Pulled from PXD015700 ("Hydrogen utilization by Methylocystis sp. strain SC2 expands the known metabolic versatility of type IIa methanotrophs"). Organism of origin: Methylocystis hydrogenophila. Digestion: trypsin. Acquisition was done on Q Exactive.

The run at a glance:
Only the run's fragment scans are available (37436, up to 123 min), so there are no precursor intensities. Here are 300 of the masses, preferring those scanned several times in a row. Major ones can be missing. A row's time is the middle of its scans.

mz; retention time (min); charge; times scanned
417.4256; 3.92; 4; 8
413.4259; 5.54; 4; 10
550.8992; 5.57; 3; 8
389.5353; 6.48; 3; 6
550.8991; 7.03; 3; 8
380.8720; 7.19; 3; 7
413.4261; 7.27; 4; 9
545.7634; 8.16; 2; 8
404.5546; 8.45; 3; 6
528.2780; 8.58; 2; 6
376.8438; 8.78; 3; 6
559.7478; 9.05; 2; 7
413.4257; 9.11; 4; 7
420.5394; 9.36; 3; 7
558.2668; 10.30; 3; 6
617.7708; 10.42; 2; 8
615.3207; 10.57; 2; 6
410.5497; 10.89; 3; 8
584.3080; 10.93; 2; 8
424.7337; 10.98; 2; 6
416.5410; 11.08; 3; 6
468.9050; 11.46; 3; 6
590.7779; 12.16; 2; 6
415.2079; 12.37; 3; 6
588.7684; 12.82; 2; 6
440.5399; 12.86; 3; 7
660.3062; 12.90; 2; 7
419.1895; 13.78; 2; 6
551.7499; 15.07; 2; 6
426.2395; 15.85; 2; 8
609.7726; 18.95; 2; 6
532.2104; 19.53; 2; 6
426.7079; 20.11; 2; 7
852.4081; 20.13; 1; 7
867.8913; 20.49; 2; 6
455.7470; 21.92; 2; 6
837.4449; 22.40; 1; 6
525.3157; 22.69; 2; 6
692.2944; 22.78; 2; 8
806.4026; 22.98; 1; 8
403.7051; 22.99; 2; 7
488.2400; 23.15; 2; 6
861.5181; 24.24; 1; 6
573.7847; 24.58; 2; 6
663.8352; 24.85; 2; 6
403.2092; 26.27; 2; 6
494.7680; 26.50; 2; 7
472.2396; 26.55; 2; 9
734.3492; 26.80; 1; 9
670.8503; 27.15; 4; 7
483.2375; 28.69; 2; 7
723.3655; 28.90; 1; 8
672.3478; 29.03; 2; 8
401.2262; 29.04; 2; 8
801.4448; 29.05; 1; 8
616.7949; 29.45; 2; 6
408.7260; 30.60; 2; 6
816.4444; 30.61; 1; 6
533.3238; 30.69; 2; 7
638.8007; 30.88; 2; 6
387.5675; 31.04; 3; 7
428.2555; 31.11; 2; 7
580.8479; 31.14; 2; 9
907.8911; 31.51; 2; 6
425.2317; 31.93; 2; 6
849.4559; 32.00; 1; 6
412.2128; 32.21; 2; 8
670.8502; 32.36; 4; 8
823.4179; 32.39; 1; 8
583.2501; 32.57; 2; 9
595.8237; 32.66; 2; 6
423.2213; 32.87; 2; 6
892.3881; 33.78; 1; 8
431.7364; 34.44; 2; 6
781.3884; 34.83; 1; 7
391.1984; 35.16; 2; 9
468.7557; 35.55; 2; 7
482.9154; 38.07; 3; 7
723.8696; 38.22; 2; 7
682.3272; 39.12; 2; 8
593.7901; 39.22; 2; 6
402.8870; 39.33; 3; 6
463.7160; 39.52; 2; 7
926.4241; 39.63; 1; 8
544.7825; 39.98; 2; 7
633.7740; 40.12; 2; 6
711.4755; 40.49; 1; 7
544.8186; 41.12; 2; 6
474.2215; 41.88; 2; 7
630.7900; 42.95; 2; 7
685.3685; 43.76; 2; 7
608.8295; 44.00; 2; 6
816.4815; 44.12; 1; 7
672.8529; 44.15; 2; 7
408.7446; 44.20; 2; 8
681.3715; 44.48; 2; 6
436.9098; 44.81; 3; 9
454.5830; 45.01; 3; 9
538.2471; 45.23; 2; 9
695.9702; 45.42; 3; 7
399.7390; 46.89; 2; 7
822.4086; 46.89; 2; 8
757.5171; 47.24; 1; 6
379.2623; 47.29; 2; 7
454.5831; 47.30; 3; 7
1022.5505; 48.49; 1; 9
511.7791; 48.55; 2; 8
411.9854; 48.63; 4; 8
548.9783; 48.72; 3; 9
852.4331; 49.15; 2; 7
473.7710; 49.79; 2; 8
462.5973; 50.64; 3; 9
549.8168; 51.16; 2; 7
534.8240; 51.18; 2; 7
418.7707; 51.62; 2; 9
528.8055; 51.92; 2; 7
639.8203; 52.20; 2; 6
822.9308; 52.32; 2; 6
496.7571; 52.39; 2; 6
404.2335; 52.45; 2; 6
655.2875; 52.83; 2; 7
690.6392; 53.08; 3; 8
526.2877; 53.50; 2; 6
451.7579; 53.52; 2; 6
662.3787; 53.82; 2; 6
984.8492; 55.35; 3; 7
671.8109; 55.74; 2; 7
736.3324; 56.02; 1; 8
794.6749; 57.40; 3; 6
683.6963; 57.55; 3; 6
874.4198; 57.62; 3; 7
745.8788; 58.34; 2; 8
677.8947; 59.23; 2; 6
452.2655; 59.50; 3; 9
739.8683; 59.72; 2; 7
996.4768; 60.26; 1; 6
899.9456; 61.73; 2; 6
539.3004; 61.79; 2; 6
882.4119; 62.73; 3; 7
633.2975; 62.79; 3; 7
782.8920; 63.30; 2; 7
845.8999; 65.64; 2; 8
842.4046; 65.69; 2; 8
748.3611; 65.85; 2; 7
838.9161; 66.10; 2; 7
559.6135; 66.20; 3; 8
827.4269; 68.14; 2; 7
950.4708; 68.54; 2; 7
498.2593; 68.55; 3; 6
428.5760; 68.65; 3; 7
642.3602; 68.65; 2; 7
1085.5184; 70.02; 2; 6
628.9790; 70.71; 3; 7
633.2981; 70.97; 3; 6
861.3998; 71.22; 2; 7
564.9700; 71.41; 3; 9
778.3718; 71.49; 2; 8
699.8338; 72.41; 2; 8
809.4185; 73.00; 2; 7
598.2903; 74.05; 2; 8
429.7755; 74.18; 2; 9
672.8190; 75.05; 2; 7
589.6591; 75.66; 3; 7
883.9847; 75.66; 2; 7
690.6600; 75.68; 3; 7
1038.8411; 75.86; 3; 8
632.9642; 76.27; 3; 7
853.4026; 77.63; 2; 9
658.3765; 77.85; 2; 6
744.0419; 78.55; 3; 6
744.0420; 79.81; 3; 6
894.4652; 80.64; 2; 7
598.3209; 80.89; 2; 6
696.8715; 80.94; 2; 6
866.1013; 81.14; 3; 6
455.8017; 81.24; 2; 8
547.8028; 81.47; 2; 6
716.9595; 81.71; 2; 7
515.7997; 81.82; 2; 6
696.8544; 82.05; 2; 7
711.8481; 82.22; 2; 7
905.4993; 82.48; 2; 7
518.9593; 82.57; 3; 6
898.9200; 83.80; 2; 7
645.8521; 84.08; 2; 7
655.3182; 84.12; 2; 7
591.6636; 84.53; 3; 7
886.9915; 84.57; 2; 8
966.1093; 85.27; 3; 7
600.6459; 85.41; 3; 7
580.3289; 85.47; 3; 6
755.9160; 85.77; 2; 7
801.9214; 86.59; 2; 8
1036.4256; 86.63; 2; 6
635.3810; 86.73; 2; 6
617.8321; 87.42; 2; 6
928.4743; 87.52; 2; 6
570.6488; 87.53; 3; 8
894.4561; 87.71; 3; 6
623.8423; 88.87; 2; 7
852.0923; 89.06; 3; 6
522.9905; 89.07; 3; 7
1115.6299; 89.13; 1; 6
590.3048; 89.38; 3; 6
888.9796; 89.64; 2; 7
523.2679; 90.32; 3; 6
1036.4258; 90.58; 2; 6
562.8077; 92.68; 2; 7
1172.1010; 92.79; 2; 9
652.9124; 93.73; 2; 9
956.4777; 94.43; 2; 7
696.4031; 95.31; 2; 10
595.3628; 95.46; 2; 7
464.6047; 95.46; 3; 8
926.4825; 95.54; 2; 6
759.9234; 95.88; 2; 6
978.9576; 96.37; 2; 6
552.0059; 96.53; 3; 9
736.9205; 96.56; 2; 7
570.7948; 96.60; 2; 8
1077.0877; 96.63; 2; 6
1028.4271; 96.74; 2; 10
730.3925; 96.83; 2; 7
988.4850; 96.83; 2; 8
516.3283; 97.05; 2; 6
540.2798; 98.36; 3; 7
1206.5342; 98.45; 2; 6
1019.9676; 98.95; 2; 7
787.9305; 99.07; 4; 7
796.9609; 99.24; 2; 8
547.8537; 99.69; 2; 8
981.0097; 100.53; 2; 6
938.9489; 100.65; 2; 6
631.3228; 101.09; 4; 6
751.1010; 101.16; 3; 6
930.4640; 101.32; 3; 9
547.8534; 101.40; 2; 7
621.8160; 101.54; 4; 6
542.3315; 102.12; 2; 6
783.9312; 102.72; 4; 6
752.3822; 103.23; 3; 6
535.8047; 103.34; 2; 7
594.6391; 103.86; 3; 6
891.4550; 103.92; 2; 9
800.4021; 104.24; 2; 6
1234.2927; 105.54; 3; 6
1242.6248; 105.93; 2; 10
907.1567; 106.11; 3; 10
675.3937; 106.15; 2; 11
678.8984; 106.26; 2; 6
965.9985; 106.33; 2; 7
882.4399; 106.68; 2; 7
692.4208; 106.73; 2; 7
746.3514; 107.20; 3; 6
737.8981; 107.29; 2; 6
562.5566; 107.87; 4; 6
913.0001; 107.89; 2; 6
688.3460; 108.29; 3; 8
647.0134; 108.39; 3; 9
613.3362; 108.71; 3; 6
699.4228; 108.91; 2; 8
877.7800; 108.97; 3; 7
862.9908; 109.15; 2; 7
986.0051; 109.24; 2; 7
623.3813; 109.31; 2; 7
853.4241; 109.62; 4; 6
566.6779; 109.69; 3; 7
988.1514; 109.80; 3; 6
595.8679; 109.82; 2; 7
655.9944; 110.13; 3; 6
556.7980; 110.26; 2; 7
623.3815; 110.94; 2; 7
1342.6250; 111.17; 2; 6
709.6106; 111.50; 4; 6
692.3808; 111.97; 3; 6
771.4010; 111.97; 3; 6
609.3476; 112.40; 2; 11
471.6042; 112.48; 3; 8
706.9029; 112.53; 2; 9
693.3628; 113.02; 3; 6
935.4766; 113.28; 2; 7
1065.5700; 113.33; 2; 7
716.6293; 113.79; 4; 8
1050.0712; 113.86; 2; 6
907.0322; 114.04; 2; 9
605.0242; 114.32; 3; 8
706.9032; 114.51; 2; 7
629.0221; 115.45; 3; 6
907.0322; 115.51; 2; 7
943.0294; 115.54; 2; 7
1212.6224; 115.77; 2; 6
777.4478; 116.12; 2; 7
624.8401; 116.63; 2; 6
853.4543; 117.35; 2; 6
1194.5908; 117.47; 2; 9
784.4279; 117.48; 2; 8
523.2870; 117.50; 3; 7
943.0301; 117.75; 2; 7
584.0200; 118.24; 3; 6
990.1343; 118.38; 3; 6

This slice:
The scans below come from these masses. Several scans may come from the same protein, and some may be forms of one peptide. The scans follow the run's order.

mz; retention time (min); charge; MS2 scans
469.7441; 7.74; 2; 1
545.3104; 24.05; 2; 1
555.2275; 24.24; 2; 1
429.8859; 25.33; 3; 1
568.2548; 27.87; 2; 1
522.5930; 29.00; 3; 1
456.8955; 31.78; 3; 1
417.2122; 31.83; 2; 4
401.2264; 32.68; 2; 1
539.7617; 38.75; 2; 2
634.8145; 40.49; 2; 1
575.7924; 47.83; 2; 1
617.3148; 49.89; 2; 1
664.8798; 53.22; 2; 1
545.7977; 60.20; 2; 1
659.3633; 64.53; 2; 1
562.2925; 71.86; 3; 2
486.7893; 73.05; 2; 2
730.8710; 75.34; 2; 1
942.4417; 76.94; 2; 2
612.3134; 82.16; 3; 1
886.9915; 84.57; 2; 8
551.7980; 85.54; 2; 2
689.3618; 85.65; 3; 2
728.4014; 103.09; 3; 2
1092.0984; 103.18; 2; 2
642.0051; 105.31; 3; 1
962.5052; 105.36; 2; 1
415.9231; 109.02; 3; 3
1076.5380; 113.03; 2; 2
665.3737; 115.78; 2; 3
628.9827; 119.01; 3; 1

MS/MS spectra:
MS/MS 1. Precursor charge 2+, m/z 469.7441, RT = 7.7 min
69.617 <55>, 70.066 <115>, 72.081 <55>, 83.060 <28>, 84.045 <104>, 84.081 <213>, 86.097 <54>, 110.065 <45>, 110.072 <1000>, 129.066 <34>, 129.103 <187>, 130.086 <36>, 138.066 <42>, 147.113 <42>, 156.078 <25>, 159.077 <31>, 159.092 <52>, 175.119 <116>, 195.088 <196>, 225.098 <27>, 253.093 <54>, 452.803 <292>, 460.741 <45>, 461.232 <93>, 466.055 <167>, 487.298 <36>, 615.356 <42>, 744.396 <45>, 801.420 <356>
Best hit: HGEQIAQR
Confidence in the match: highly likely, 90%
From: Apolipoprotein acyltransferase (F7D13_14795, A0ABX6EM46, Methylocystis rosea)
Explained peaks: y_1 = 175.12; y_4 = 487.30; y_5 = 615.36; y_6 = 744.40; y_7 = 801.42; b_2 = 195.09; p-H2O++ = 460.74; p-NH3++ = 461.23; E-H2O immonium = 84.05; L/I immonium = 86.10; H immonium = 110.07

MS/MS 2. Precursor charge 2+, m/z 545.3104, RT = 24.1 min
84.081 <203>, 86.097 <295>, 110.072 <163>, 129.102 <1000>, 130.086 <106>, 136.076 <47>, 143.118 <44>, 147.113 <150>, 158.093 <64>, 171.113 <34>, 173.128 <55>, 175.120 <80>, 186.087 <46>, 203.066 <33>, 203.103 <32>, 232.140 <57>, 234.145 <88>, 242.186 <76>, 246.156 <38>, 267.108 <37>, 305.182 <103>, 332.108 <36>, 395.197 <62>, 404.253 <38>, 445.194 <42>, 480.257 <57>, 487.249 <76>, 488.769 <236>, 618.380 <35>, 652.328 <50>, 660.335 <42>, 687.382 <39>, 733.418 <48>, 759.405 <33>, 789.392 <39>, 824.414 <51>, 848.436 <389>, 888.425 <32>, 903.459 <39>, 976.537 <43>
Best hit: LKDDTLVASK
Confidence in the match: almost certain, 99%
From: Uncharacterized protein (EHO51_02905, A0A3G8M1D3, Methylocystis rosea)
Explained peaks: y_1 = 147.11; y_2 = 234.15; y_3 = 305.18; y_4 = 404.25; y_6 = 618.38; y_8 = 848.44; y_9 = 976.54; y_9++ = 488.77; b_2 = 242.19; y_1-H2O = 129.10; y_1-NH3 = 130.09; y_9-NH3++ = 480.26; int VA-CO = 143.12; int VA = 171.11; int DDT = 332.11; int DDTL = 445.19; K-NH3 immonium = 84.08; L/I immonium = 86.10

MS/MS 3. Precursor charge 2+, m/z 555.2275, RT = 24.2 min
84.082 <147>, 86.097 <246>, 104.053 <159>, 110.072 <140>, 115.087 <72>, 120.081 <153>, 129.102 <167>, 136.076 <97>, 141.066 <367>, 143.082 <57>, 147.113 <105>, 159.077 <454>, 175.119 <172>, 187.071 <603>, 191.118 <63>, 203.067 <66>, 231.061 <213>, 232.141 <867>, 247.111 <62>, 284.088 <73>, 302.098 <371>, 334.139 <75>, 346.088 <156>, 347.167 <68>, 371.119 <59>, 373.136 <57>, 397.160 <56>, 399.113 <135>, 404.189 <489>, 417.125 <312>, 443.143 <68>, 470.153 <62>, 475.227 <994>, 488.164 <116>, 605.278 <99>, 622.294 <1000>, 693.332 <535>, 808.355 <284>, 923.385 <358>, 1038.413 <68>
Best hit: ADDDAFAGDGR
Confidence in the match: almost certain, 99%
From: Anti-sigma factor NepR domain-containing protein (F7D13_09575, A0ABX6EHV1, Methylocystis rosea)
Explained peaks: y_1 = 175.12; y_2 = 232.14; y_3 = 347.17; y_4 = 404.19; y_5 = 475.23; y_6 = 622.29; y_7 = 693.33; y_8 = 808.36; y_9 = 923.39; y_10 = 1038.41; b_2 = 187.07; b_3 = 302.10; b_4 = 417.13; b_5 = 488.16; b_3-H2O = 284.09; b_4-H2O = 399.11; b_5-H2O = 470.15; a_2 = 159.08; int DD-CO = 203.07; int DD = 231.06; int DAF = 334.14; int DDD = 346.09; F immonium = 120.08

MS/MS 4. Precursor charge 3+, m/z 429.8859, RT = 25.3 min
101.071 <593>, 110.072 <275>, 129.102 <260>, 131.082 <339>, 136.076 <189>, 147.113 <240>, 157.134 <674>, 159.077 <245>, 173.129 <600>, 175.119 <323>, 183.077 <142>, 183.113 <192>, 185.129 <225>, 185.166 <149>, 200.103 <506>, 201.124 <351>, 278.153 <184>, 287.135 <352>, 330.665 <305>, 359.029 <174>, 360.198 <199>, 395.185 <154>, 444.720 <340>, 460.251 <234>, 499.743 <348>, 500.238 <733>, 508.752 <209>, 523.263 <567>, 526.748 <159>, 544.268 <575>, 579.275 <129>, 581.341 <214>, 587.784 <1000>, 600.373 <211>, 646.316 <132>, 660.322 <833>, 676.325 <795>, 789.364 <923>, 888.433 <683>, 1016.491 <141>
Best hit: LSAQVEHYNAR
Confidence in the match: almost certain, 99%
From: Apolipoprotein acyltransferase (F7D13_14795, A0ABX6EM46, Methylocystis rosea)
Explained peaks: y_1 = 175.12; y_3 = 360.20; y_4 = 523.26; y_5 = 660.32; y_5++ = 330.67; y_6 = 789.36; y_6++ = 395.19; y_7 = 888.43; y_7++ = 444.72; y_8 = 1016.49; y_8++ = 508.75; y_9++ = 544.27; y_10++ = 587.78; b_2 = 201.12; y_8-H2O++ = 499.74; y_8-NH3++ = 500.24; y_10-NH3++ = 579.28; b_2-H2O = 183.11; a_2 = 173.13; int SA-CO = 131.08; int SA = 159.08; int AQ = 200.10; int SAQ = 287.14; Q immonium = 101.07; H immonium = 110.07; Y immonium = 136.08

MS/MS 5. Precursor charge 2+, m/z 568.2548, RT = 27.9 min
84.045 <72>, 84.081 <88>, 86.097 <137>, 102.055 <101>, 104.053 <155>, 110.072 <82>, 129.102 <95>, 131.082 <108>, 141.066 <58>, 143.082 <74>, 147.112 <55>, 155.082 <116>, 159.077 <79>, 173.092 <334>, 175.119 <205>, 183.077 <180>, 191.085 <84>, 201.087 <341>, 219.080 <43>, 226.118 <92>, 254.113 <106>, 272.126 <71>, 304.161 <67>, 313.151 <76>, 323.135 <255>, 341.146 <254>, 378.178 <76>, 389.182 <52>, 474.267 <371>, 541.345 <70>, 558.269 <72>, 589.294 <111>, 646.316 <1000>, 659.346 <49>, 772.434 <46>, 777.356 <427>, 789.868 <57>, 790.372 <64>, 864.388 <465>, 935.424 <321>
Best hit: EAASMGDGIER
Confidence in the match: almost certain, 99%
From: Apolipoprotein acyltransferase (F7D13_14795, A0ABX6EM46, Methylocystis rosea)
Explained peaks: y_1 = 175.12; y_2 = 304.16; y_4 = 474.27; y_5 = 589.29; y_6 = 646.32; y_7 = 777.36; y_7++ = 389.18; y_8 = 864.39; y_9 = 935.42; b_2 = 201.09; b_3 = 272.13; b_2-H2O = 183.08; b_3-H2O = 254.11; b_4-H2O = 341.15; a_1 = 102.06; a_2 = 173.09; int AS-CO = 131.08; int AS-H2O = 141.07; int AA = 143.08; int AS = 159.08; int SM-CO = 191.09; int SM = 219.08; E-H2O immonium = 84.05; L/I immonium = 86.10; M immonium = 104.05

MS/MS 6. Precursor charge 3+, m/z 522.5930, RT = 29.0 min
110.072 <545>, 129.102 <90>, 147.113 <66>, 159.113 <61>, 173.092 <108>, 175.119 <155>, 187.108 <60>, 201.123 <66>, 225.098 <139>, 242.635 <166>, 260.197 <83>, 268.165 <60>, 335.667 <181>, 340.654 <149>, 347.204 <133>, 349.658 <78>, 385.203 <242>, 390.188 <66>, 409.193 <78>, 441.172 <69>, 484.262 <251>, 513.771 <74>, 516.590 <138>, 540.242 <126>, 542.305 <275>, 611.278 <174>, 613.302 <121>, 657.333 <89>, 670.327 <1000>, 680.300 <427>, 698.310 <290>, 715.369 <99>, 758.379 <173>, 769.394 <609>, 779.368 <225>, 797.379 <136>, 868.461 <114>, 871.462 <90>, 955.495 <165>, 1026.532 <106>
Best hit: HSESVASVVGEHATR
Confidence in the match: almost certain, 99%
From: Apolipoprotein acyltransferase (F7D13_14795, A0ABX6EM46, Methylocystis rosea)
Explained peaks: y_1 = 175.12; y_3 = 347.20; y_4 = 484.26; y_4++ = 242.64; y_5 = 613.30; y_6 = 670.33; y_6++ = 335.67; y_7 = 769.39; y_7++ = 385.20; y_8 = 868.46; y_9 = 955.50; y_10 = 1026.53; y_10++ = 513.77; b_2 = 225.10; b_4 = 441.17; b_5 = 540.24; b_6 = 611.28; b_7 = 698.31; b_7++ = 349.66; b_8 = 797.38; b_7-H2O = 680.30; b_7-H2O++ = 340.65; b_8-H2O = 779.37; b_8-H2O++ = 390.19; p-H2O+++ = 516.59; int SV-CO = 159.11; int AT = 173.09; int SV = 187.11; H immonium = 110.07

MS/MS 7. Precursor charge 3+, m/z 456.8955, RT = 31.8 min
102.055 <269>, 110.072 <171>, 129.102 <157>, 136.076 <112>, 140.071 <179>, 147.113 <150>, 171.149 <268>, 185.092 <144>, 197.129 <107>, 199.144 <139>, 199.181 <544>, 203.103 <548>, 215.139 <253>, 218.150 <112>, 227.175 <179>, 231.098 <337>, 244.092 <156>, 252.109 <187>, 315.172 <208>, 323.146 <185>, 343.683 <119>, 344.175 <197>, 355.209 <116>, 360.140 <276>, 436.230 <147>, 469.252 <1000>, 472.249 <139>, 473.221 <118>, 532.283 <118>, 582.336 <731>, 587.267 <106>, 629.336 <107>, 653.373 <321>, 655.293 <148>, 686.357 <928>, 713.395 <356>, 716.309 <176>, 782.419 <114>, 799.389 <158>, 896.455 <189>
Best hit: TEEINEALGGHAK
Confidence in the match: almost certain, 99%
From: Apolipoprotein acyltransferase (F7D13_14795, A0ABX6EM46, Methylocystis rosea)
Explained peaks: y_1 = 147.11; y_2 = 218.15; y_3 = 355.21; y_5 = 469.25; y_6 = 582.34; y_7 = 653.37; y_8 = 782.42; y_9 = 896.46; b_2 = 231.10; b_3 = 360.14; b_4 = 473.22; b_5 = 587.27; b_6 = 716.31; y_1-H2O = 129.10; a_2 = 203.10; int NE = 244.09; int GGH = 252.11; int GGHA = 323.15; E immonium = 102.06; H immonium = 110.07

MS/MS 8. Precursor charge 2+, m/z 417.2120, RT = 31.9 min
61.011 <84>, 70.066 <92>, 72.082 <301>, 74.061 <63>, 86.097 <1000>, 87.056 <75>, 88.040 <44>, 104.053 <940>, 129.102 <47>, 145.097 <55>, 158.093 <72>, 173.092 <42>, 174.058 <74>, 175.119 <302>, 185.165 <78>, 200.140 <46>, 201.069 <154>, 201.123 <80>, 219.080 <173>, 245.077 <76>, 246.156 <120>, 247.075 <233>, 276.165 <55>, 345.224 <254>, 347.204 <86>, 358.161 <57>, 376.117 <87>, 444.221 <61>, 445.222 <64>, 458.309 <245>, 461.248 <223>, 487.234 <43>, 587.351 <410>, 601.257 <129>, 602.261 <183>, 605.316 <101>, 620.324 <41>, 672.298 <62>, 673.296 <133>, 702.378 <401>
Best hit: MDELVAR
Confidence in the match: almost certain, 99%
From: DUF2267 domain-containing protein (F7D13_16285, A0ABX6EMB4, Methylocystis rosea)
Explained peaks: y_1 = 175.12; y_2 = 246.16; y_3 = 345.22; y_4 = 458.31; y_5 = 587.35; y_6 = 702.38; b_2 = 247.08; b_3 = 376.12; y_1-NH3 = 158.09; a_2 = 219.08; int DE = 245.08; int DEL = 358.16; V immonium = 72.08; L/I immonium = 86.10; D immonium = 88.04; M immonium = 104.05

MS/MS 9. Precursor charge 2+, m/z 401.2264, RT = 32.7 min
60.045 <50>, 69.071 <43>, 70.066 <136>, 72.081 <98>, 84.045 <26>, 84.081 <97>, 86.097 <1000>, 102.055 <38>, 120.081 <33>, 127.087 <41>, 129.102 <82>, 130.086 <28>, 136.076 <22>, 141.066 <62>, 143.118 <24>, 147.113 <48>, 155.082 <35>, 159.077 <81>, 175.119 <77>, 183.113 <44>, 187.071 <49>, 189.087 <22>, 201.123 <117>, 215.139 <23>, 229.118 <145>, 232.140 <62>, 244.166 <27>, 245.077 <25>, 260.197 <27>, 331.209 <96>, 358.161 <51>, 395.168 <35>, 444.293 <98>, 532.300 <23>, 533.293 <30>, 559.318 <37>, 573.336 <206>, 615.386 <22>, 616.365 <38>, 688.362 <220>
Best hit: IDELVGR
Confidence in the match: almost certain, 99%
From: Apolipoprotein acyltransferase (F7D13_14795, A0ABX6EM46, Methylocystis rosea)
Explained peaks: y_1 = 175.12; y_2 = 232.14; y_3 = 331.21; y_4 = 444.29; y_5 = 573.34; y_6 = 688.36; b_2 = 229.12; b_3 = 358.16; a_2 = 201.12; int DE = 245.08; V immonium = 72.08; E-H2O immonium = 84.05; L/I immonium = 86.10; E immonium = 102.06

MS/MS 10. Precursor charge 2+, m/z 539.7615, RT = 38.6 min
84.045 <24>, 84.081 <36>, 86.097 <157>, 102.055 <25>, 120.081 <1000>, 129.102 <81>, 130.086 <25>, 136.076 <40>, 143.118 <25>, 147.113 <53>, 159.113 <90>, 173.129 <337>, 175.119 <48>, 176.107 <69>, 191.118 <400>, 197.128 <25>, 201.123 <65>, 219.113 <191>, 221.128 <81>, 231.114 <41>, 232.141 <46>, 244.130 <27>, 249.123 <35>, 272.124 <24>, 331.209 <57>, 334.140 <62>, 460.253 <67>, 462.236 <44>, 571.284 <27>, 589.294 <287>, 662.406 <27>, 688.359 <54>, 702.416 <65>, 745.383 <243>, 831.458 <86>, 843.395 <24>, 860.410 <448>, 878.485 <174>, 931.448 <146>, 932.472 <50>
Best hit: FADGVEEVGR
Confidence in the match: almost certain, 99%
From: Apolipoprotein acyltransferase (F7D13_14795, A0ABX6EM46, Methylocystis rosea)
Explained peaks: y_1 = 175.12; y_2 = 232.14; y_3 = 331.21; y_4 = 460.25; y_5 = 589.29; y_6 = 688.36; y_7 = 745.38; y_8 = 860.41; y_9 = 931.45; b_2 = 219.11; b_3 = 334.14; y_5-H2O = 571.28; a_2 = 191.12; int DGV = 272.12; E-H2O immonium = 84.05; E immonium = 102.06; F immonium = 120.08

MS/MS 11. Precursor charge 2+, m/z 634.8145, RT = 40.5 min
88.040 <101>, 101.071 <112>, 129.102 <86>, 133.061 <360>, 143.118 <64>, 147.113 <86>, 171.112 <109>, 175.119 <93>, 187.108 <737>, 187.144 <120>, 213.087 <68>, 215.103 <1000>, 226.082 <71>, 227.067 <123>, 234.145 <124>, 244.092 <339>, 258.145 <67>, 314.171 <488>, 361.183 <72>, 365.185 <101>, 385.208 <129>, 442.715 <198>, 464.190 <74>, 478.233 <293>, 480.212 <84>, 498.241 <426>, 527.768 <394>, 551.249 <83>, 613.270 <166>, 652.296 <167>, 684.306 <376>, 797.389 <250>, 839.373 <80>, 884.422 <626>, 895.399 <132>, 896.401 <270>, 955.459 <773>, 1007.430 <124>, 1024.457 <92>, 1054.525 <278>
Best hit: DVVASLADHGER
Confidence in the match: almost certain, 99%
From: Apolipoprotein acyltransferase (F7D13_14795, A0ABX6EM46, Methylocystis rosea)
Explained peaks: y_1 = 175.12; y_3 = 361.18; y_4 = 498.24; y_5 = 613.27; y_6 = 684.31; y_7 = 797.39; y_8 = 884.42; y_8++ = 442.72; y_9 = 955.46; y_9++ = 478.23; y_10 = 1054.53; y_10++ = 527.77; b_2 = 215.10; b_3 = 314.17; b_4 = 385.21; a_1 = 88.04; a_2 = 187.11; int VA-CO = 143.12; int VA = 171.11; int VAS = 258.15
Probable second peptide in the scan: DQQGWTADMSK, 2+, precursor 633.77. Ions: y_1 = 147.11; y_2 = 234.15; b_2 = 244.09; y_3 = 365.19; y_4 = 480.21; y_5 = 551.25; y_6 = 652.30; y_8 = 895.40

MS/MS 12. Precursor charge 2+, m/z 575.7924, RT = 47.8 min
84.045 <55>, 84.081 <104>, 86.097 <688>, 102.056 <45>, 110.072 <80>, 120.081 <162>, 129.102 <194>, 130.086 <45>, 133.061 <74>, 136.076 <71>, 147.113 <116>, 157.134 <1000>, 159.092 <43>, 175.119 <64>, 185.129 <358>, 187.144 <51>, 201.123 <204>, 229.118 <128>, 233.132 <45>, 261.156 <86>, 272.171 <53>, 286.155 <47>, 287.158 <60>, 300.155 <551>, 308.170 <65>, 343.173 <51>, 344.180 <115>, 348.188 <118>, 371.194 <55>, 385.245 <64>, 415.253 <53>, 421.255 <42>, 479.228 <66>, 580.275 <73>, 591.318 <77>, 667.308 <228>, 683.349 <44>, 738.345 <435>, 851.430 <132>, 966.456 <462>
Best hit: AIDIASTMSNK
Confidence in the match: almost certain, 99%
From: Apolipoprotein acyltransferase (F7D13_14795, A0ABX6EM46, Methylocystis rosea)
Explained peaks: y_1 = 147.11; y_2 = 261.16; y_3 = 348.19; y_4 = 479.23; y_5 = 580.28; y_6 = 667.31; y_7 = 738.35; y_8 = 851.43; y_9 = 966.46; b_2 = 185.13; b_3 = 300.16; y_1-H2O = 129.10; y_1-NH3 = 130.09; a_2 = 157.13; int ID-CO = 201.12; int ID = 229.12; K-NH3 immonium = 84.08; L/I immonium = 86.10

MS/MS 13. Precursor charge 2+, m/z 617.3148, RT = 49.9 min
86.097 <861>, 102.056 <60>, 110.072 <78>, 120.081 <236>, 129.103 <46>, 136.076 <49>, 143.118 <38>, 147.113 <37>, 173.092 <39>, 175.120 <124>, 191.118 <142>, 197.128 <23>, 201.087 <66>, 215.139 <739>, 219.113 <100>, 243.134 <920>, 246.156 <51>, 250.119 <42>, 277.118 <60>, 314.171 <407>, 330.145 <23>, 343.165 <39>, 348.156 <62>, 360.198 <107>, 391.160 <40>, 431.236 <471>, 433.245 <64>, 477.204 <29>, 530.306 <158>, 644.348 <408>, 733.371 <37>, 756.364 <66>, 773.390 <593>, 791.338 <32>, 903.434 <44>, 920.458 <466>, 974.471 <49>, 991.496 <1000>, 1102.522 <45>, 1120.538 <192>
Best hit: IEAFENVANAR
Confidence in the match: almost certain, 99%
From: Apolipoprotein acyltransferase (F7D13_14795, A0ABX6EM46, Methylocystis rosea)
Explained peaks: y_1 = 175.12; y_2 = 246.16; y_3 = 360.20; y_4 = 431.24; y_5 = 530.31; y_6 = 644.35; y_7 = 773.39; y_8 = 920.46; y_9 = 991.50; y_10 = 1120.54; b_2 = 243.13; b_3 = 314.17; y_7-NH3 = 756.36; y_8-NH3 = 903.43; y_9-NH3 = 974.47; y_10-H2O = 1102.52; a_2 = 215.14; int EA-CO = 173.09; int AF-CO = 191.12; int EA = 201.09; int AF = 219.11; int FE = 277.12; int EAF-H2O = 330.15; int EAF = 348.16; int FEN = 391.16; L/I immonium = 86.10; E immonium = 102.06; F immonium = 120.08

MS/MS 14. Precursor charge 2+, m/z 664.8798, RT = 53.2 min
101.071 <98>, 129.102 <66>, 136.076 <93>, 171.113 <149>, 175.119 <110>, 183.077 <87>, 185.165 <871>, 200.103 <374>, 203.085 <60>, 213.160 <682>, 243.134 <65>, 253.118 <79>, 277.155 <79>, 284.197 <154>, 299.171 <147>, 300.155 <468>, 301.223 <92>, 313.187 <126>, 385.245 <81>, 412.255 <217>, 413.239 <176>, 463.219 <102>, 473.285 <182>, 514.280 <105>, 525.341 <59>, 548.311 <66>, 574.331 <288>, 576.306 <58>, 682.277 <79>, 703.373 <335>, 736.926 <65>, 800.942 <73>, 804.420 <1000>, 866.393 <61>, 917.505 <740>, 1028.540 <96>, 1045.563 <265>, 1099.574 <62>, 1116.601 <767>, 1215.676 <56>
Best hit: IVAQLTETGGALR
Confidence in the match: almost certain, 99%
From: Apolipoprotein acyltransferase (F7D13_14795, A0ABX6EM46, Methylocystis rosea)
Explained peaks: y_1 = 175.12; y_5 = 473.29; y_6 = 574.33; y_7 = 703.37; y_8 = 804.42; y_9 = 917.51; y_10 = 1045.56; y_11 = 1116.60; y_12 = 1215.68; b_2 = 213.16; b_3 = 284.20; b_4 = 412.26; b_5 = 525.34; y_10-NH3 = 1028.54; y_10-H2O++ = 514.28; y_11-NH3 = 1099.57; a_2 = 185.17; int VA = 171.11; int AQ = 200.10; int VAQ = 299.17; int AQL = 313.19; Q immonium = 101.07

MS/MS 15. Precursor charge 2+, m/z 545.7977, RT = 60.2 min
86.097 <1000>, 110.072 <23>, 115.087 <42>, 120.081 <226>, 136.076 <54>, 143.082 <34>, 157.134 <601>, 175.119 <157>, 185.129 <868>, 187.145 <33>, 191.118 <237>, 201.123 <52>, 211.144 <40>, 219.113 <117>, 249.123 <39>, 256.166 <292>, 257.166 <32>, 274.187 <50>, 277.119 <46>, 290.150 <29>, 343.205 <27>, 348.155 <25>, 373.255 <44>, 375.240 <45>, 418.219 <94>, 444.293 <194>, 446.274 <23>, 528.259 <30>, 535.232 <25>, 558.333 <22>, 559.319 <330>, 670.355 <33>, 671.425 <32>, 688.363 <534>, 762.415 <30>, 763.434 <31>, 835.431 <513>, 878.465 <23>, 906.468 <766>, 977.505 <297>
Best hit: LAAFEDAVVR
Confidence in the match: almost certain, 99%
From: Apolipoprotein acyltransferase (F7D13_14795, A0ABX6EM46, Methylocystis rosea)
Explained peaks: y_1 = 175.12; y_2 = 274.19; y_3 = 373.26; y_4 = 444.29; y_5 = 559.32; y_6 = 688.36; y_7 = 835.43; y_7++ = 418.22; y_8 = 906.47; y_9 = 977.51; b_2 = 185.13; b_3 = 256.17; y_6-H2O = 670.36; a_2 = 157.13; int AA-CO = 115.09; int AA = 143.08; int AF-CO = 191.12; int AF = 219.11; int FE-CO = 249.12; int FE = 277.12; int AAF = 290.15; int AFE = 348.16; L/I immonium = 86.10; F immonium = 120.08

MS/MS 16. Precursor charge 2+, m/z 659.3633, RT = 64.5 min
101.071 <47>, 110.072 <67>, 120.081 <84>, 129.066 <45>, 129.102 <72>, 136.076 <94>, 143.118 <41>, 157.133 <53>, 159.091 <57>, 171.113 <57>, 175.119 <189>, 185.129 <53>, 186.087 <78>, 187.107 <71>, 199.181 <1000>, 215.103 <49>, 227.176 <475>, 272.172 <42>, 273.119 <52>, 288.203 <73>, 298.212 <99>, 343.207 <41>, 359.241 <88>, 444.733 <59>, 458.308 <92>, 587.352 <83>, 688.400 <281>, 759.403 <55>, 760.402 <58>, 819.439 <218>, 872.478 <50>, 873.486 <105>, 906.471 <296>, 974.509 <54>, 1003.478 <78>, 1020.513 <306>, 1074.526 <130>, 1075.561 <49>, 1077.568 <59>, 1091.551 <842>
Best hit: LIANSMTEVAIR
Confidence in the match: almost certain, 99%
From: Apolipoprotein acyltransferase (F7D13_14795, A0ABX6EM46, Methylocystis rosea)
Explained peaks: y_1 = 175.12; y_2 = 288.20; y_3 = 359.24; y_4 = 458.31; y_5 = 587.35; y_6 = 688.40; y_7 = 819.44; y_8 = 906.47; y_9 = 1020.51; y_10 = 1091.55; b_2 = 227.18; b_3 = 298.21; y_8-H2O++ = 444.73; y_10-NH3 = 1074.53; a_2 = 199.18; int VA-CO = 143.12; int IA-CO = 157.13; int VA = 171.11; int IA = 185.13; int AN = 186.09; int ANS = 273.12

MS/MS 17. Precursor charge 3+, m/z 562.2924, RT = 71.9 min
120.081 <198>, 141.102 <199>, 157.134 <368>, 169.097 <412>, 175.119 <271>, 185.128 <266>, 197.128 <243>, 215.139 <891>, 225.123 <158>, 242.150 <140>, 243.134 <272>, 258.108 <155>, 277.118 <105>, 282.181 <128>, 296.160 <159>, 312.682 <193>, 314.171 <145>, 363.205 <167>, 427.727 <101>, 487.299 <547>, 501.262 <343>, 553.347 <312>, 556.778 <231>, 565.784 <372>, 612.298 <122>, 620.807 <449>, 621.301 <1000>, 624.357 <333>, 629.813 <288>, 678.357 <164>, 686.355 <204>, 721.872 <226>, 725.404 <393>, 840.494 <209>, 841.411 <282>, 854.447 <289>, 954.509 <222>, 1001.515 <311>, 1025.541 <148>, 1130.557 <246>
Best hit: ELALQEFETHGAALR
Confidence in the match: almost certain, 99%
From: Apolipoprotein acyltransferase (F7D13_14795, A0ABX6EM46, Methylocystis rosea)
Explained peaks: y_1 = 175.12; y_5 = 487.30; y_6 = 624.36; y_6++ = 312.68; y_7 = 725.40; y_7++ = 363.21; y_8 = 854.45; y_8++ = 427.73; y_9 = 1001.52; y_9++ = 501.26; y_10 = 1130.56; y_10++ = 565.78; y_11++ = 629.81; y_12++ = 686.36; y_13++ = 721.87; b_2 = 243.13; b_3 = 314.17; y_10-H2O++ = 556.78; y_11-H2O++ = 620.81; y_11-NH3++ = 621.30; b_2-H2O = 225.12; b_3-H2O = 296.16; a_2 = 215.14; int LA-CO = 157.13; int LA = 185.13; int LQ = 242.15; int QE = 258.11; int EF = 277.12; F immonium = 120.08

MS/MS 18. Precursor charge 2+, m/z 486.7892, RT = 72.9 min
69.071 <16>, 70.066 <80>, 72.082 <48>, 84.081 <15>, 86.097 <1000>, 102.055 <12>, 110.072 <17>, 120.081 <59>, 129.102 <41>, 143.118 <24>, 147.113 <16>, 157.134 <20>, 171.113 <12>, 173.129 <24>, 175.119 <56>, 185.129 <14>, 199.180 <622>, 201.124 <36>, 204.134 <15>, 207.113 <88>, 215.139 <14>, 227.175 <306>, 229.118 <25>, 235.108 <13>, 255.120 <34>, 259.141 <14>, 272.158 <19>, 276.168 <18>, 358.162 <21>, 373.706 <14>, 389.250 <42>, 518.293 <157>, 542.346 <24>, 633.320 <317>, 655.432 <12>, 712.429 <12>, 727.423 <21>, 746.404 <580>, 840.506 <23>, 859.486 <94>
Best hit: LLIDELTR
Confidence in the match: almost certain, 99%
From: Apolipoprotein acyltransferase (F7D13_14795, A0ABX6EM46, Methylocystis rosea)
Explained peaks: y_1 = 175.12; y_2 = 276.17; y_3 = 389.25; y_4 = 518.29; y_5 = 633.32; y_6 = 746.40; y_6++ = 373.71; y_7 = 859.49; b_2 = 227.18; y_2-NH3 = 259.14; a_2 = 199.18; int ID-CO = 201.12; int LT = 215.14; int ID = 229.12; int IDE = 358.16; L/I immonium = 86.10; E immonium = 102.06

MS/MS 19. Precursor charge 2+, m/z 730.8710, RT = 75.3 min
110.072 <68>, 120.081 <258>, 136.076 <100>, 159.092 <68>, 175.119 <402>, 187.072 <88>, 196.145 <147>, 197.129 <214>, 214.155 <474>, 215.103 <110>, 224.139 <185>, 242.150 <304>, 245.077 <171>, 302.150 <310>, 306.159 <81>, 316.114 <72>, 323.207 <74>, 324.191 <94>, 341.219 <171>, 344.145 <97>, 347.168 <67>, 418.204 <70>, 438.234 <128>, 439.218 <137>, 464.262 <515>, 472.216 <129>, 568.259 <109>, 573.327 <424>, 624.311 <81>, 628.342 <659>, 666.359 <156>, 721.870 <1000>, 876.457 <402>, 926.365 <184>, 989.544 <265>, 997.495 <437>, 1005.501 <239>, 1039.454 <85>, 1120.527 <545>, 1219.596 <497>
Best hit: unknown

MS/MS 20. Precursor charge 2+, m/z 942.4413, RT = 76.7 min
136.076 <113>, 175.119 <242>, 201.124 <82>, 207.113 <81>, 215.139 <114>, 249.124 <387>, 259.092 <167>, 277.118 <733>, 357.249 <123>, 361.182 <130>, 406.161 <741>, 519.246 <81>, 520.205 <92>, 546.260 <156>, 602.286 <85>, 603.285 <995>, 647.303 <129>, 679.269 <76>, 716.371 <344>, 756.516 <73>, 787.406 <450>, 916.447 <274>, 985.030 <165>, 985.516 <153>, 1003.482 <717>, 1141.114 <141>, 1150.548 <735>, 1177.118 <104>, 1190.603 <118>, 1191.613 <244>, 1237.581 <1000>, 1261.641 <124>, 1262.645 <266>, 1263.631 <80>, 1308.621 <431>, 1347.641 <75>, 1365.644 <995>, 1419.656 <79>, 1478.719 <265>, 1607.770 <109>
Best hit: FEELGASFSEAIGGQGER
Confidence in the match: almost certain, 99%
From: Apolipoprotein acyltransferase (F7D13_14795, A0ABX6EM46, Methylocystis rosea)
Explained peaks: y_1 = 175.12; y_3 = 361.18; y_5 = 546.26; y_6 = 603.29; y_7 = 716.37; y_8 = 787.41; y_9 = 916.45; y_10 = 1003.48; y_11 = 1150.55; y_12 = 1237.58; y_13 = 1308.62; y_14 = 1365.64; y_15 = 1478.72; y_16 = 1607.77; b_2 = 277.12; b_3 = 406.16; b_4 = 519.25; b_6 = 647.30; y_14-H2O = 1347.64; a_2 = 249.12; int EE = 259.09

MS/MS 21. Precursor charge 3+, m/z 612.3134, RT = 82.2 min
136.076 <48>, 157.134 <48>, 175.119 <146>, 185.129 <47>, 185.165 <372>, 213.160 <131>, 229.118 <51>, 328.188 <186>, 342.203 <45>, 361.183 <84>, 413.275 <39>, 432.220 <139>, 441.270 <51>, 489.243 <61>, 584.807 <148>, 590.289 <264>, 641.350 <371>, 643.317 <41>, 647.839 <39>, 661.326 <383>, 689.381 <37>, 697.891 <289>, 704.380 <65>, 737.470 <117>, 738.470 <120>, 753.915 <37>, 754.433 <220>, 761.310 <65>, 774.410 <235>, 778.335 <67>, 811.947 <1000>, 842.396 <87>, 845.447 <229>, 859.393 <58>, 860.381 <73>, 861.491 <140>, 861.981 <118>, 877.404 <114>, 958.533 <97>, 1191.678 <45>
Best hit: FANTASDAVLAIATQGER
Confidence in the match: almost certain, 99%
From: Apolipoprotein acyltransferase (F7D13_14795, A0ABX6EM46, Methylocystis rosea)
Explained peaks: y_1 = 175.12; y_3 = 361.18; y_4 = 489.24; y_5 = 590.29; y_6 = 661.33; y_7 = 774.41; y_8 = 845.45; y_9 = 958.53; b_8 = 778.34; b_9 = 877.40; y_6-H2O = 643.32; b_8-NH3 = 761.31; b_9-H2O = 859.39; b_9-NH3 = 860.38

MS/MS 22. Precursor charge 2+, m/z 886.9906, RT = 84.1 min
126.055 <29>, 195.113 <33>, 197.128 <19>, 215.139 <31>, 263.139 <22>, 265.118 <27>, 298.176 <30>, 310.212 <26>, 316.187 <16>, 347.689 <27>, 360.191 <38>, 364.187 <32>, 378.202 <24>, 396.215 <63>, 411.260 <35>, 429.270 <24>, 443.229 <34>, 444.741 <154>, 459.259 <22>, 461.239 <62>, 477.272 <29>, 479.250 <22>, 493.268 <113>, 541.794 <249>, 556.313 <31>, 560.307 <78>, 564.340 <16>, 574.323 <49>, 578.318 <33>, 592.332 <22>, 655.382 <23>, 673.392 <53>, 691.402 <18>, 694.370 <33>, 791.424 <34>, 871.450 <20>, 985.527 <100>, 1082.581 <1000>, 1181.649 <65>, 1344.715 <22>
Best hit: no confident match

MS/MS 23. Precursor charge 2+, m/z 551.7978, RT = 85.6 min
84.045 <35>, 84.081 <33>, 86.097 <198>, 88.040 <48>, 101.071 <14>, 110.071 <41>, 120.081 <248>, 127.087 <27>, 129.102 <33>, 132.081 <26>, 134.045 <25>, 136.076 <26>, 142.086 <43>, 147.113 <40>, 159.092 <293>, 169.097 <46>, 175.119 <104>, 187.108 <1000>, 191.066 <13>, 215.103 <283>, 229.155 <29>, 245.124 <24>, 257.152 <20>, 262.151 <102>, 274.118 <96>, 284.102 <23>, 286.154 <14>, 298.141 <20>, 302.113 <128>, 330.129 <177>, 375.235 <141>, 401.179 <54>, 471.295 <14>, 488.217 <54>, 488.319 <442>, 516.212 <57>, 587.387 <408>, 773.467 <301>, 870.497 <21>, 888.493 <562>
Best hit: DVDWVLLSR
Confidence in the match: almost certain, 99%
From: Apolipoprotein acyltransferase (F7D13_14795, A0ABX6EM46, Methylocystis rosea)
Explained peaks: y_1 = 175.12; y_2 = 262.15; y_3 = 375.24; y_4 = 488.32; y_5 = 587.39; y_6 = 773.47; y_7 = 888.49; b_2 = 215.10; b_3 = 330.13; b_4 = 516.21; y_2-NH3 = 245.12; y_4-NH3 = 471.30; a_1 = 88.04; a_2 = 187.11; a_4 = 488.22; int DW-CO = 274.12; int WV = 286.15; int DW = 302.11; int VDW = 401.18; L/I immonium = 86.10; W immonium = 159.09

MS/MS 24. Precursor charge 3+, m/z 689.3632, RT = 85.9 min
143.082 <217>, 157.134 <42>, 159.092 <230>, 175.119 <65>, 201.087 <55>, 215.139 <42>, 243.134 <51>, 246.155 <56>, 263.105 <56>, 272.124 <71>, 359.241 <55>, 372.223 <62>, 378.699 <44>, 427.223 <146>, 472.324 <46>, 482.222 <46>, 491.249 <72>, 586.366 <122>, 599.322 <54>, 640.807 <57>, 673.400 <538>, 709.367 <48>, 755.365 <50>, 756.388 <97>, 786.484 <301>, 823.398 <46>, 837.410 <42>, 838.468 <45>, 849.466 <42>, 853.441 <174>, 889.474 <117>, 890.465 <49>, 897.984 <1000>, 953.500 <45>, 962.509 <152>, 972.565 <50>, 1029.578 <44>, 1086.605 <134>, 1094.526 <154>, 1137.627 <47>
Best hit: AAEPTREPQGGWLSNLLAR
Confidence in the match: almost certain, 99%
From: a variant or close relative of Apolipoprotein acyltransferase (F7D13_14795, A0ABX6EM46, Methylocystis rosea)
Explained peaks: y_1 = 175.12; y_2 = 246.16; y_3 = 359.24; y_4 = 472.32; y_5 = 586.37; y_6 = 673.40; y_7 = 786.48; y_8 = 972.57; y_9 = 1029.58; y_10 = 1086.61; y_15++ = 849.47; y_16++ = 897.98; y_17++ = 962.51; b_2 = 143.08; b_3 = 272.12; b_7 = 755.37; b_11 = 1094.53; b_12++ = 640.81; y_11-NH3++ = 599.32; y_16-NH3++ = 889.47; y_17-H2O++ = 953.50; int AE = 201.09; int PTREPQ = 709.37; W immonium = 159.09

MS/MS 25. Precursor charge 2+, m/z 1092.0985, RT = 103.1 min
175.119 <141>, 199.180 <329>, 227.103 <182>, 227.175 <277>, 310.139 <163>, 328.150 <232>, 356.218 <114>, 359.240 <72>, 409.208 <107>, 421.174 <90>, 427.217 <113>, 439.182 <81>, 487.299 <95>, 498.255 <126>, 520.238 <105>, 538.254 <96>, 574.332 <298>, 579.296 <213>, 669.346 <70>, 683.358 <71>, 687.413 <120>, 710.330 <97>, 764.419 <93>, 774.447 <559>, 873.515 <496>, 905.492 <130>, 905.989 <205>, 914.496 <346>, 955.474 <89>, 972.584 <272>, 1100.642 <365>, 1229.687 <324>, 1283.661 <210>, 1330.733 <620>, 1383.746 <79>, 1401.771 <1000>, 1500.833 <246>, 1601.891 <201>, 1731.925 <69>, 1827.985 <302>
Best hit: LIEPETVATEQVVSLSQAIR
Confidence in the match: almost certain, 99%
From: Apolipoprotein acyltransferase (F7D13_14795, A0ABX6EM46, Methylocystis rosea)
Explained peaks: y_1 = 175.12; y_3 = 359.24; y_4 = 487.30; y_5 = 574.33; y_6 = 687.41; y_7 = 774.45; y_8 = 873.52; y_9 = 972.58; y_10 = 1100.64; y_11 = 1229.69; y_12 = 1330.73; y_13 = 1401.77; y_14 = 1500.83; y_15 = 1601.89; y_17 = 1827.99; y_17++ = 914.50; b_2 = 227.18; b_3 = 356.22; b_6 = 683.36; y_17-H2O++ = 905.49; y_17-NH3++ = 905.99; b_7-H2O = 764.42; a_2 = 199.18; int EP = 227.10; int PET-H2O = 310.14; int PET = 328.15; int PETV = 427.22; int PETVA = 498.26

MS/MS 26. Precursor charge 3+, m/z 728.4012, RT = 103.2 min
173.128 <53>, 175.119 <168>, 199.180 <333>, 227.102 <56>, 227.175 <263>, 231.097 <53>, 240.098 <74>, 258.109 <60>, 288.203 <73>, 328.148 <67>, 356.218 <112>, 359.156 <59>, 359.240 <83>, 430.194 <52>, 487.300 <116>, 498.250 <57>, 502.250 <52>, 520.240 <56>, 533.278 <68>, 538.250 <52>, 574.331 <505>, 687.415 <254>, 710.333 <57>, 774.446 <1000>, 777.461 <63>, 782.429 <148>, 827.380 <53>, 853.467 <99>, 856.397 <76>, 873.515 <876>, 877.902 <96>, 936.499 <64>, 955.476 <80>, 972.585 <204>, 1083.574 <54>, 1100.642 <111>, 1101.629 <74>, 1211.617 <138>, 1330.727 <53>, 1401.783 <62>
The same neutral mass as scan 25, at another charge and at about the same time. The peaks in common include that scan's y_4, y_5, y_6, y_7, y_8, y_9, y_10 and y_12.
Best hit: LIEPETVATEQVVSLSQAIR
Confidence in the match: almost certain, 99%
From: Apolipoprotein acyltransferase (F7D13_14795, A0ABX6EM46, Methylocystis rosea)
Explained peaks: y_1 = 175.12; y_2 = 288.20; y_3 = 359.24; y_4 = 487.30; y_5 = 574.33; y_6 = 687.42; y_7 = 774.45; y_8 = 873.52; y_9 = 972.59; y_10 = 1100.64; y_12 = 1330.73; b_2 = 227.18; b_3 = 356.22; b_7 = 782.43; b_8 = 853.47; b_11 = 1211.62; b_9-H2O = 936.50; a_2 = 199.18; int EP = 227.10; int ET = 231.10; int EQ-H2O = 240.10; int EQ = 258.11; int PET = 328.15; int TEQ = 359.16; int ATEQ = 430.19

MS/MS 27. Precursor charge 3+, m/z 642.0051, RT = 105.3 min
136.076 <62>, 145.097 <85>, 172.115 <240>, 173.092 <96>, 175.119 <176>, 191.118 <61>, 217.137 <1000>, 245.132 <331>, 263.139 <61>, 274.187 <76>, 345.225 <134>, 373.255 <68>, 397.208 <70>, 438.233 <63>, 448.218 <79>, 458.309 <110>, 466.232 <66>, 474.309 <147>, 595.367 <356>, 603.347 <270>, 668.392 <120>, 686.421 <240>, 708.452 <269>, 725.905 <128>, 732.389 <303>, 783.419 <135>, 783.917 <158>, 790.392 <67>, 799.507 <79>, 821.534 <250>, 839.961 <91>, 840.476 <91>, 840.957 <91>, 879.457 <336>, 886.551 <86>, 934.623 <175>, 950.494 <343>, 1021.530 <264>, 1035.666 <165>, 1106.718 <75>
Best hit: ATSTLTSQLAAFEETVVR
Confidence in the match: almost certain, 99%
From: Apolipoprotein acyltransferase (F7D13_14795, A0ABX6EM46, Methylocystis rosea)
Explained peaks: y_1 = 175.12; y_2 = 274.19; y_3 = 373.26; y_4 = 474.31; y_5 = 603.35; y_6 = 732.39; y_7 = 879.46; y_8 = 950.49; y_9 = 1021.53; b_2 = 173.09; b_8 = 790.39; a_2 = 145.10

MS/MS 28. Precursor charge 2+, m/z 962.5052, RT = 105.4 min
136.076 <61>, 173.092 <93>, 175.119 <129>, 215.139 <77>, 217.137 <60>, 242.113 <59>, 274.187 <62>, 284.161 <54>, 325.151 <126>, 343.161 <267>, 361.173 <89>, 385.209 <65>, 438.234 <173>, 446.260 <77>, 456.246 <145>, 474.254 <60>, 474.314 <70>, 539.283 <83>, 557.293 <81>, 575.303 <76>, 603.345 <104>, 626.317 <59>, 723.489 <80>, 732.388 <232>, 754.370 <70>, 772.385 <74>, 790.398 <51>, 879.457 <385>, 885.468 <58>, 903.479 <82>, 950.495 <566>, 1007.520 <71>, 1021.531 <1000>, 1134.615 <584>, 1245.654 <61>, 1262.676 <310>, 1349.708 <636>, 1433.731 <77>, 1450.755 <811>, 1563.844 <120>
Same neutral mass as scan 27, in a different charge state and at about the same time. Shared peaks include scan 27's b_8, y_1, y_2, y_5, y_6, y_7, y_8 and y_9.
Best hit: ATSTLTSQLAAFEETVVR
Confidence in the match: almost certain, 99%
From: Apolipoprotein acyltransferase (F7D13_14795, A0ABX6EM46, Methylocystis rosea)
Explained peaks: y_1 = 175.12; y_2 = 274.19; y_5 = 603.35; y_6 = 732.39; y_7 = 879.46; y_8 = 950.50; y_9 = 1021.53; y_10 = 1134.62; y_11 = 1262.68; y_12 = 1349.71; y_13 = 1450.76; y_14 = 1563.84; b_2 = 173.09; b_4 = 361.17; b_5 = 474.25; b_6 = 575.30; b_8 = 790.40; b_9 = 903.48; y_11-NH3 = 1245.65; y_13-NH3 = 1433.73; b_3-H2O = 242.11; b_4-H2O = 343.16; b_5-H2O = 456.25; b_6-H2O = 557.29; b_8-H2O = 772.39; b_9-H2O = 885.47; a_5 = 446.26; int TL = 215.14

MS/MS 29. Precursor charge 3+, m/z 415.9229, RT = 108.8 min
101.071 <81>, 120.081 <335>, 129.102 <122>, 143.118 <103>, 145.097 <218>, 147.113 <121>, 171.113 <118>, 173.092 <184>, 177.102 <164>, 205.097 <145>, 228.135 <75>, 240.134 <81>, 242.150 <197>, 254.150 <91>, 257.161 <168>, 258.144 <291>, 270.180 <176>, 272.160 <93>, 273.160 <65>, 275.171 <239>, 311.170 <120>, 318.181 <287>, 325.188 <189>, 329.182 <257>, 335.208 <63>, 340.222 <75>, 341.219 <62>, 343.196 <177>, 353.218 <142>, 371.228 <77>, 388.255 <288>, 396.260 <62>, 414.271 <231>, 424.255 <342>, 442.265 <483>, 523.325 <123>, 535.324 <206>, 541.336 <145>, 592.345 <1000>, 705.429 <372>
Best hit: TAVGLVLGFLQK
Confidence in the match: almost certain, 99%
From: DUF2267 domain-containing protein (F7D13_16285, A0ABX6EMB4, Methylocystis rosea)
Explained peaks: y_1 = 147.11; y_2 = 275.17; y_3 = 388.26; y_4 = 535.32; y_5 = 592.35; y_6 = 705.43; y_6++ = 353.22; b_2 = 173.09; b_3 = 272.16; b_4 = 329.18; b_5 = 442.27; b_6 = 541.34; y_1-H2O = 129.10; y_2-H2O = 257.16; y_2-NH3 = 258.14; y_3-NH3 = 371.23; b_3-H2O = 254.15; b_4-H2O = 311.17; b_5-H2O = 424.26; b_6-H2O = 523.33; a_2 = 145.10; a_5 = 414.27; int AV-CO = 143.12; int AV = 171.11; int GF-CO = 177.10; int GF = 205.10; int AVG = 228.14; int LQ = 242.15; int VGL = 270.18; int LGF = 318.18; int AVGL = 341.22; Q immonium = 101.07; F immonium = 120.08

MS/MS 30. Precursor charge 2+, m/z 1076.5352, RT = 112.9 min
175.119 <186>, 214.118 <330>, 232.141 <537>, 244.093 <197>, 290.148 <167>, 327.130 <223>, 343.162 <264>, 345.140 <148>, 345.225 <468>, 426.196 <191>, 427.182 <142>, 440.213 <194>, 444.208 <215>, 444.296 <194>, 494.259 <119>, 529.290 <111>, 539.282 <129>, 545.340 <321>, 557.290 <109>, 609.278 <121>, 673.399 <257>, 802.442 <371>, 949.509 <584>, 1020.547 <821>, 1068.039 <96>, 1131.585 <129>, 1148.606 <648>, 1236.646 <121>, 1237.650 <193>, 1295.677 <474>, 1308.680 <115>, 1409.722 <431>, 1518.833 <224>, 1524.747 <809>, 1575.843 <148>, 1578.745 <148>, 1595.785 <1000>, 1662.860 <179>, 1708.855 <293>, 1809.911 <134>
Best hit: VNETLADNFQAFEQTVLGR
Confidence in the match: almost certain, 99%
From: Apolipoprotein acyltransferase (F7D13_14795, A0ABX6EM46, Methylocystis rosea)
Explained peaks: y_1 = 175.12; y_2 = 232.14; y_3 = 345.23; y_4 = 444.30; y_5 = 545.34; y_6 = 673.40; y_7 = 802.44; y_8 = 949.51; y_9 = 1020.55; y_10 = 1148.61; y_11 = 1295.68; y_12 = 1409.72; y_13 = 1524.75; y_14 = 1595.79; y_15 = 1708.86; y_16 = 1809.91; b_2 = 214.12; b_3 = 343.16; b_4 = 444.21; b_5 = 557.29; y_10-NH3 = 1131.59; y_14-NH3 = 1578.75; b_4-H2O = 426.20; b_4-NH3 = 427.18; b_5-H2O = 539.28; int NE = 244.09; int NET-H2O = 327.13; int NET = 345.14

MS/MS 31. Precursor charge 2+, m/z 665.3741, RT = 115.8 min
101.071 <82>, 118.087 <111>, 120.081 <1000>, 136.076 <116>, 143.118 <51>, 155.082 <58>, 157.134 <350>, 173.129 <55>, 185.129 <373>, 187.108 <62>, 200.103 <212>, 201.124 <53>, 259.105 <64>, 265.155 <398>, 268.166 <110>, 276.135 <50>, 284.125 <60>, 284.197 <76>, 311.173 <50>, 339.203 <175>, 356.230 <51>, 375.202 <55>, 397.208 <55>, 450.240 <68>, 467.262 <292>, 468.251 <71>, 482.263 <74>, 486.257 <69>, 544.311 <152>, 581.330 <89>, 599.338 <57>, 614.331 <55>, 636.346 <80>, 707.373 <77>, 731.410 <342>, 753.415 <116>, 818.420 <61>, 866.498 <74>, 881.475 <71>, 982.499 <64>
Best hit: AIVDSIPGIAQFV
Confidence in the match: almost certain, 99%
From: DUF2267 domain-containing protein (F7D13_16285, A0ABX6EMB4, Methylocystis rosea)
Explained peaks: y_1 = 118.09; y_2 = 265.16; y_7 = 731.41; b_2 = 185.13; b_3 = 284.20; b_5 = 486.26; b_6 = 599.34; b_8 = 753.42; b_9 = 866.50; y_3-H2O = 375.20; b_6-H2O = 581.33; a_2 = 157.13; int PG = 155.08; int SI-CO = 173.13; int AQ = 200.10; int SI = 201.12; int IPG = 268.17; int QF = 276.14; int PGIA = 339.20; int PGIAQ = 467.26; int PGIAQF = 614.33; Q immonium = 101.07; F immonium = 120.08

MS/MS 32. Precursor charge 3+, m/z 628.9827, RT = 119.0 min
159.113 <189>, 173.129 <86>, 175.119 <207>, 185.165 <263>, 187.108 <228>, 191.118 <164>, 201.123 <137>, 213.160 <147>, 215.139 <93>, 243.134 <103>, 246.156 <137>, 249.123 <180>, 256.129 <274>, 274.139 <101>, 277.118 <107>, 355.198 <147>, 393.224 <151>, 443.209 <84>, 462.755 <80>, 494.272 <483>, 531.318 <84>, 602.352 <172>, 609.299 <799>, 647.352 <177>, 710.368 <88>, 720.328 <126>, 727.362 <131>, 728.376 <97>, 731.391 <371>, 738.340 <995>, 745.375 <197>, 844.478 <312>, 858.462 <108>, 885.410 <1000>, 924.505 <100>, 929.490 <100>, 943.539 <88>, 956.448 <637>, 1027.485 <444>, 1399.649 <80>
Best hit: VSSVISDGLAAFEDTFAR
Confidence in the match: almost certain, 99%
From: Apolipoprotein acyltransferase (F7D13_14795, A0ABX6EM46, Methylocystis rosea)
Explained peaks: y_1 = 175.12; y_2 = 246.16; y_3 = 393.22; y_4 = 494.27; y_5 = 609.30; y_6 = 738.34; y_7 = 885.41; y_7++ = 443.21; y_8 = 956.45; y_9 = 1027.49; y_13 = 1399.65; b_2 = 187.11; b_3 = 274.14; b_8 = 745.38; b_9 = 858.46; b_10 = 929.49; y_6-H2O = 720.33; b_3-H2O = 256.13; b_4-H2O = 355.20; b_8-H2O = 727.36; a_2 = 159.11; int IS-CO = 173.13; int VI-CO = 185.17; int IS = 201.12; int VI = 213.16; int TF = 249.12; int FE = 277.12

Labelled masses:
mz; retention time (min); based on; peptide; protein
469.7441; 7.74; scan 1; HGEQIAQR; Apolipoprotein acyltransferase (A0ABX6EM46)
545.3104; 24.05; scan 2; LKDDTLVASK; Uncharacterized protein (A0A3G8M1D3)
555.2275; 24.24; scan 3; ADDDAFAGDGR; Anti-sigma factor NepR domain-containing protein (A0ABX6EHV1)
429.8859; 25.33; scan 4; LSAQVEHYNAR; Apolipoprotein acyltransferase (A0ABX6EM46)
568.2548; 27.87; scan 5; EAASMGDGIER; Apolipoprotein acyltransferase (A0ABX6EM46)
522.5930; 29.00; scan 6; HSESVASVVGEHATR; Apolipoprotein acyltransferase (A0ABX6EM46)
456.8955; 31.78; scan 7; TEEINEALGGHAK; Apolipoprotein acyltransferase (A0ABX6EM46)
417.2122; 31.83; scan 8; MDELVAR; DUF2267 domain-containing protein (A0ABX6EMB4)
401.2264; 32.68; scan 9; IDELVGR; Apolipoprotein acyltransferase (A0ABX6EM46)
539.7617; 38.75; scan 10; FADGVEEVGR; Apolipoprotein acyltransferase (A0ABX6EM46)
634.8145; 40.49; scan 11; DVVASLADHGER; Apolipoprotein acyltransferase (A0ABX6EM46)
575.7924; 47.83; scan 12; AIDIASTMSNK; Apolipoprotein acyltransferase (A0ABX6EM46)
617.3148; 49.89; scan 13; IEAFENVANAR; Apolipoprotein acyltransferase (A0ABX6EM46)
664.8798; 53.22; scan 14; IVAQLTETGGALR; Apolipoprotein acyltransferase (A0ABX6EM46)
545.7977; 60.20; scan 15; LAAFEDAVVR; Apolipoprotein acyltransferase (A0ABX6EM46)
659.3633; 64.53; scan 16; LIANSMTEVAIR; Apolipoprotein acyltransferase (A0ABX6EM46)
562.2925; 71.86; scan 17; ELALQEFETHGAALR; Apolipoprotein acyltransferase (A0ABX6EM46)
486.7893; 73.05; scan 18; LLIDELTR; Apolipoprotein acyltransferase (A0ABX6EM46)
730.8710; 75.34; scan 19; no label; -
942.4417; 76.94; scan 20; FEELGASFSEAIGGQGER; Apolipoprotein acyltransferase (A0ABX6EM46)
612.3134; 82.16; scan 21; FANTASDAVLAIATQGER; Apolipoprotein acyltransferase (A0ABX6EM46)
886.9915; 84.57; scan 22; no label; -
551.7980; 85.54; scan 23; DVDWVLLSR; Apolipoprotein acyltransferase (A0ABX6EM46)
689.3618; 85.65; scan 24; AAEPTREPQGGWLSNLLAR; a variant or close relative of Apolipoprotein acyltransferase (A0ABX6EM46)
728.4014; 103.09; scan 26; LIEPETVATEQVVSLSQAIR; Apolipoprotein acyltransferase (A0ABX6EM46)
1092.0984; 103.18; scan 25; LIEPETVATEQVVSLSQAIR; Apolipoprotein acyltransferase (A0ABX6EM46)
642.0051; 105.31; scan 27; ATSTLTSQLAAFEETVVR; Apolipoprotein acyltransferase (A0ABX6EM46)
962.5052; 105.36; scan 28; ATSTLTSQLAAFEETVVR; Apolipoprotein acyltransferase (A0ABX6EM46)
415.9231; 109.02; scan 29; TAVGLVLGFLQK; DUF2267 domain-containing protein (A0ABX6EMB4)
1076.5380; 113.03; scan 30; VNETLADNFQAFEQTVLGR; Apolipoprotein acyltransferase (A0ABX6EM46)
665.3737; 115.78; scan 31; AIVDSIPGIAQFV; DUF2267 domain-containing protein (A0ABX6EMB4)
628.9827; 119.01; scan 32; VSSVISDGLAAFEDTFAR; Apolipoprotein acyltransferase (A0ABX6EM46)

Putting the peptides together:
- Scans 1, 4, 5, 6, 7, 9, 10, 11, 12, 13, 14, 15, 16, 17, 18, 20, 21, 23, 24, 25, 26, 27, 28, 30 and 32: 23 peptides of Apolipoprotein acyltransferase (F7D13_14795, A0ABX6EM46, Methylocystis rosea) or of its close relatives.
- Scans 8, 29 and 31: 3 peptides of DUF2267 domain-containing protein (F7D13_16285, A0ABX6EMB4, Methylocystis rosea). These scans cover residues 1-7, 21-32 and 115-127 of its 127 residues.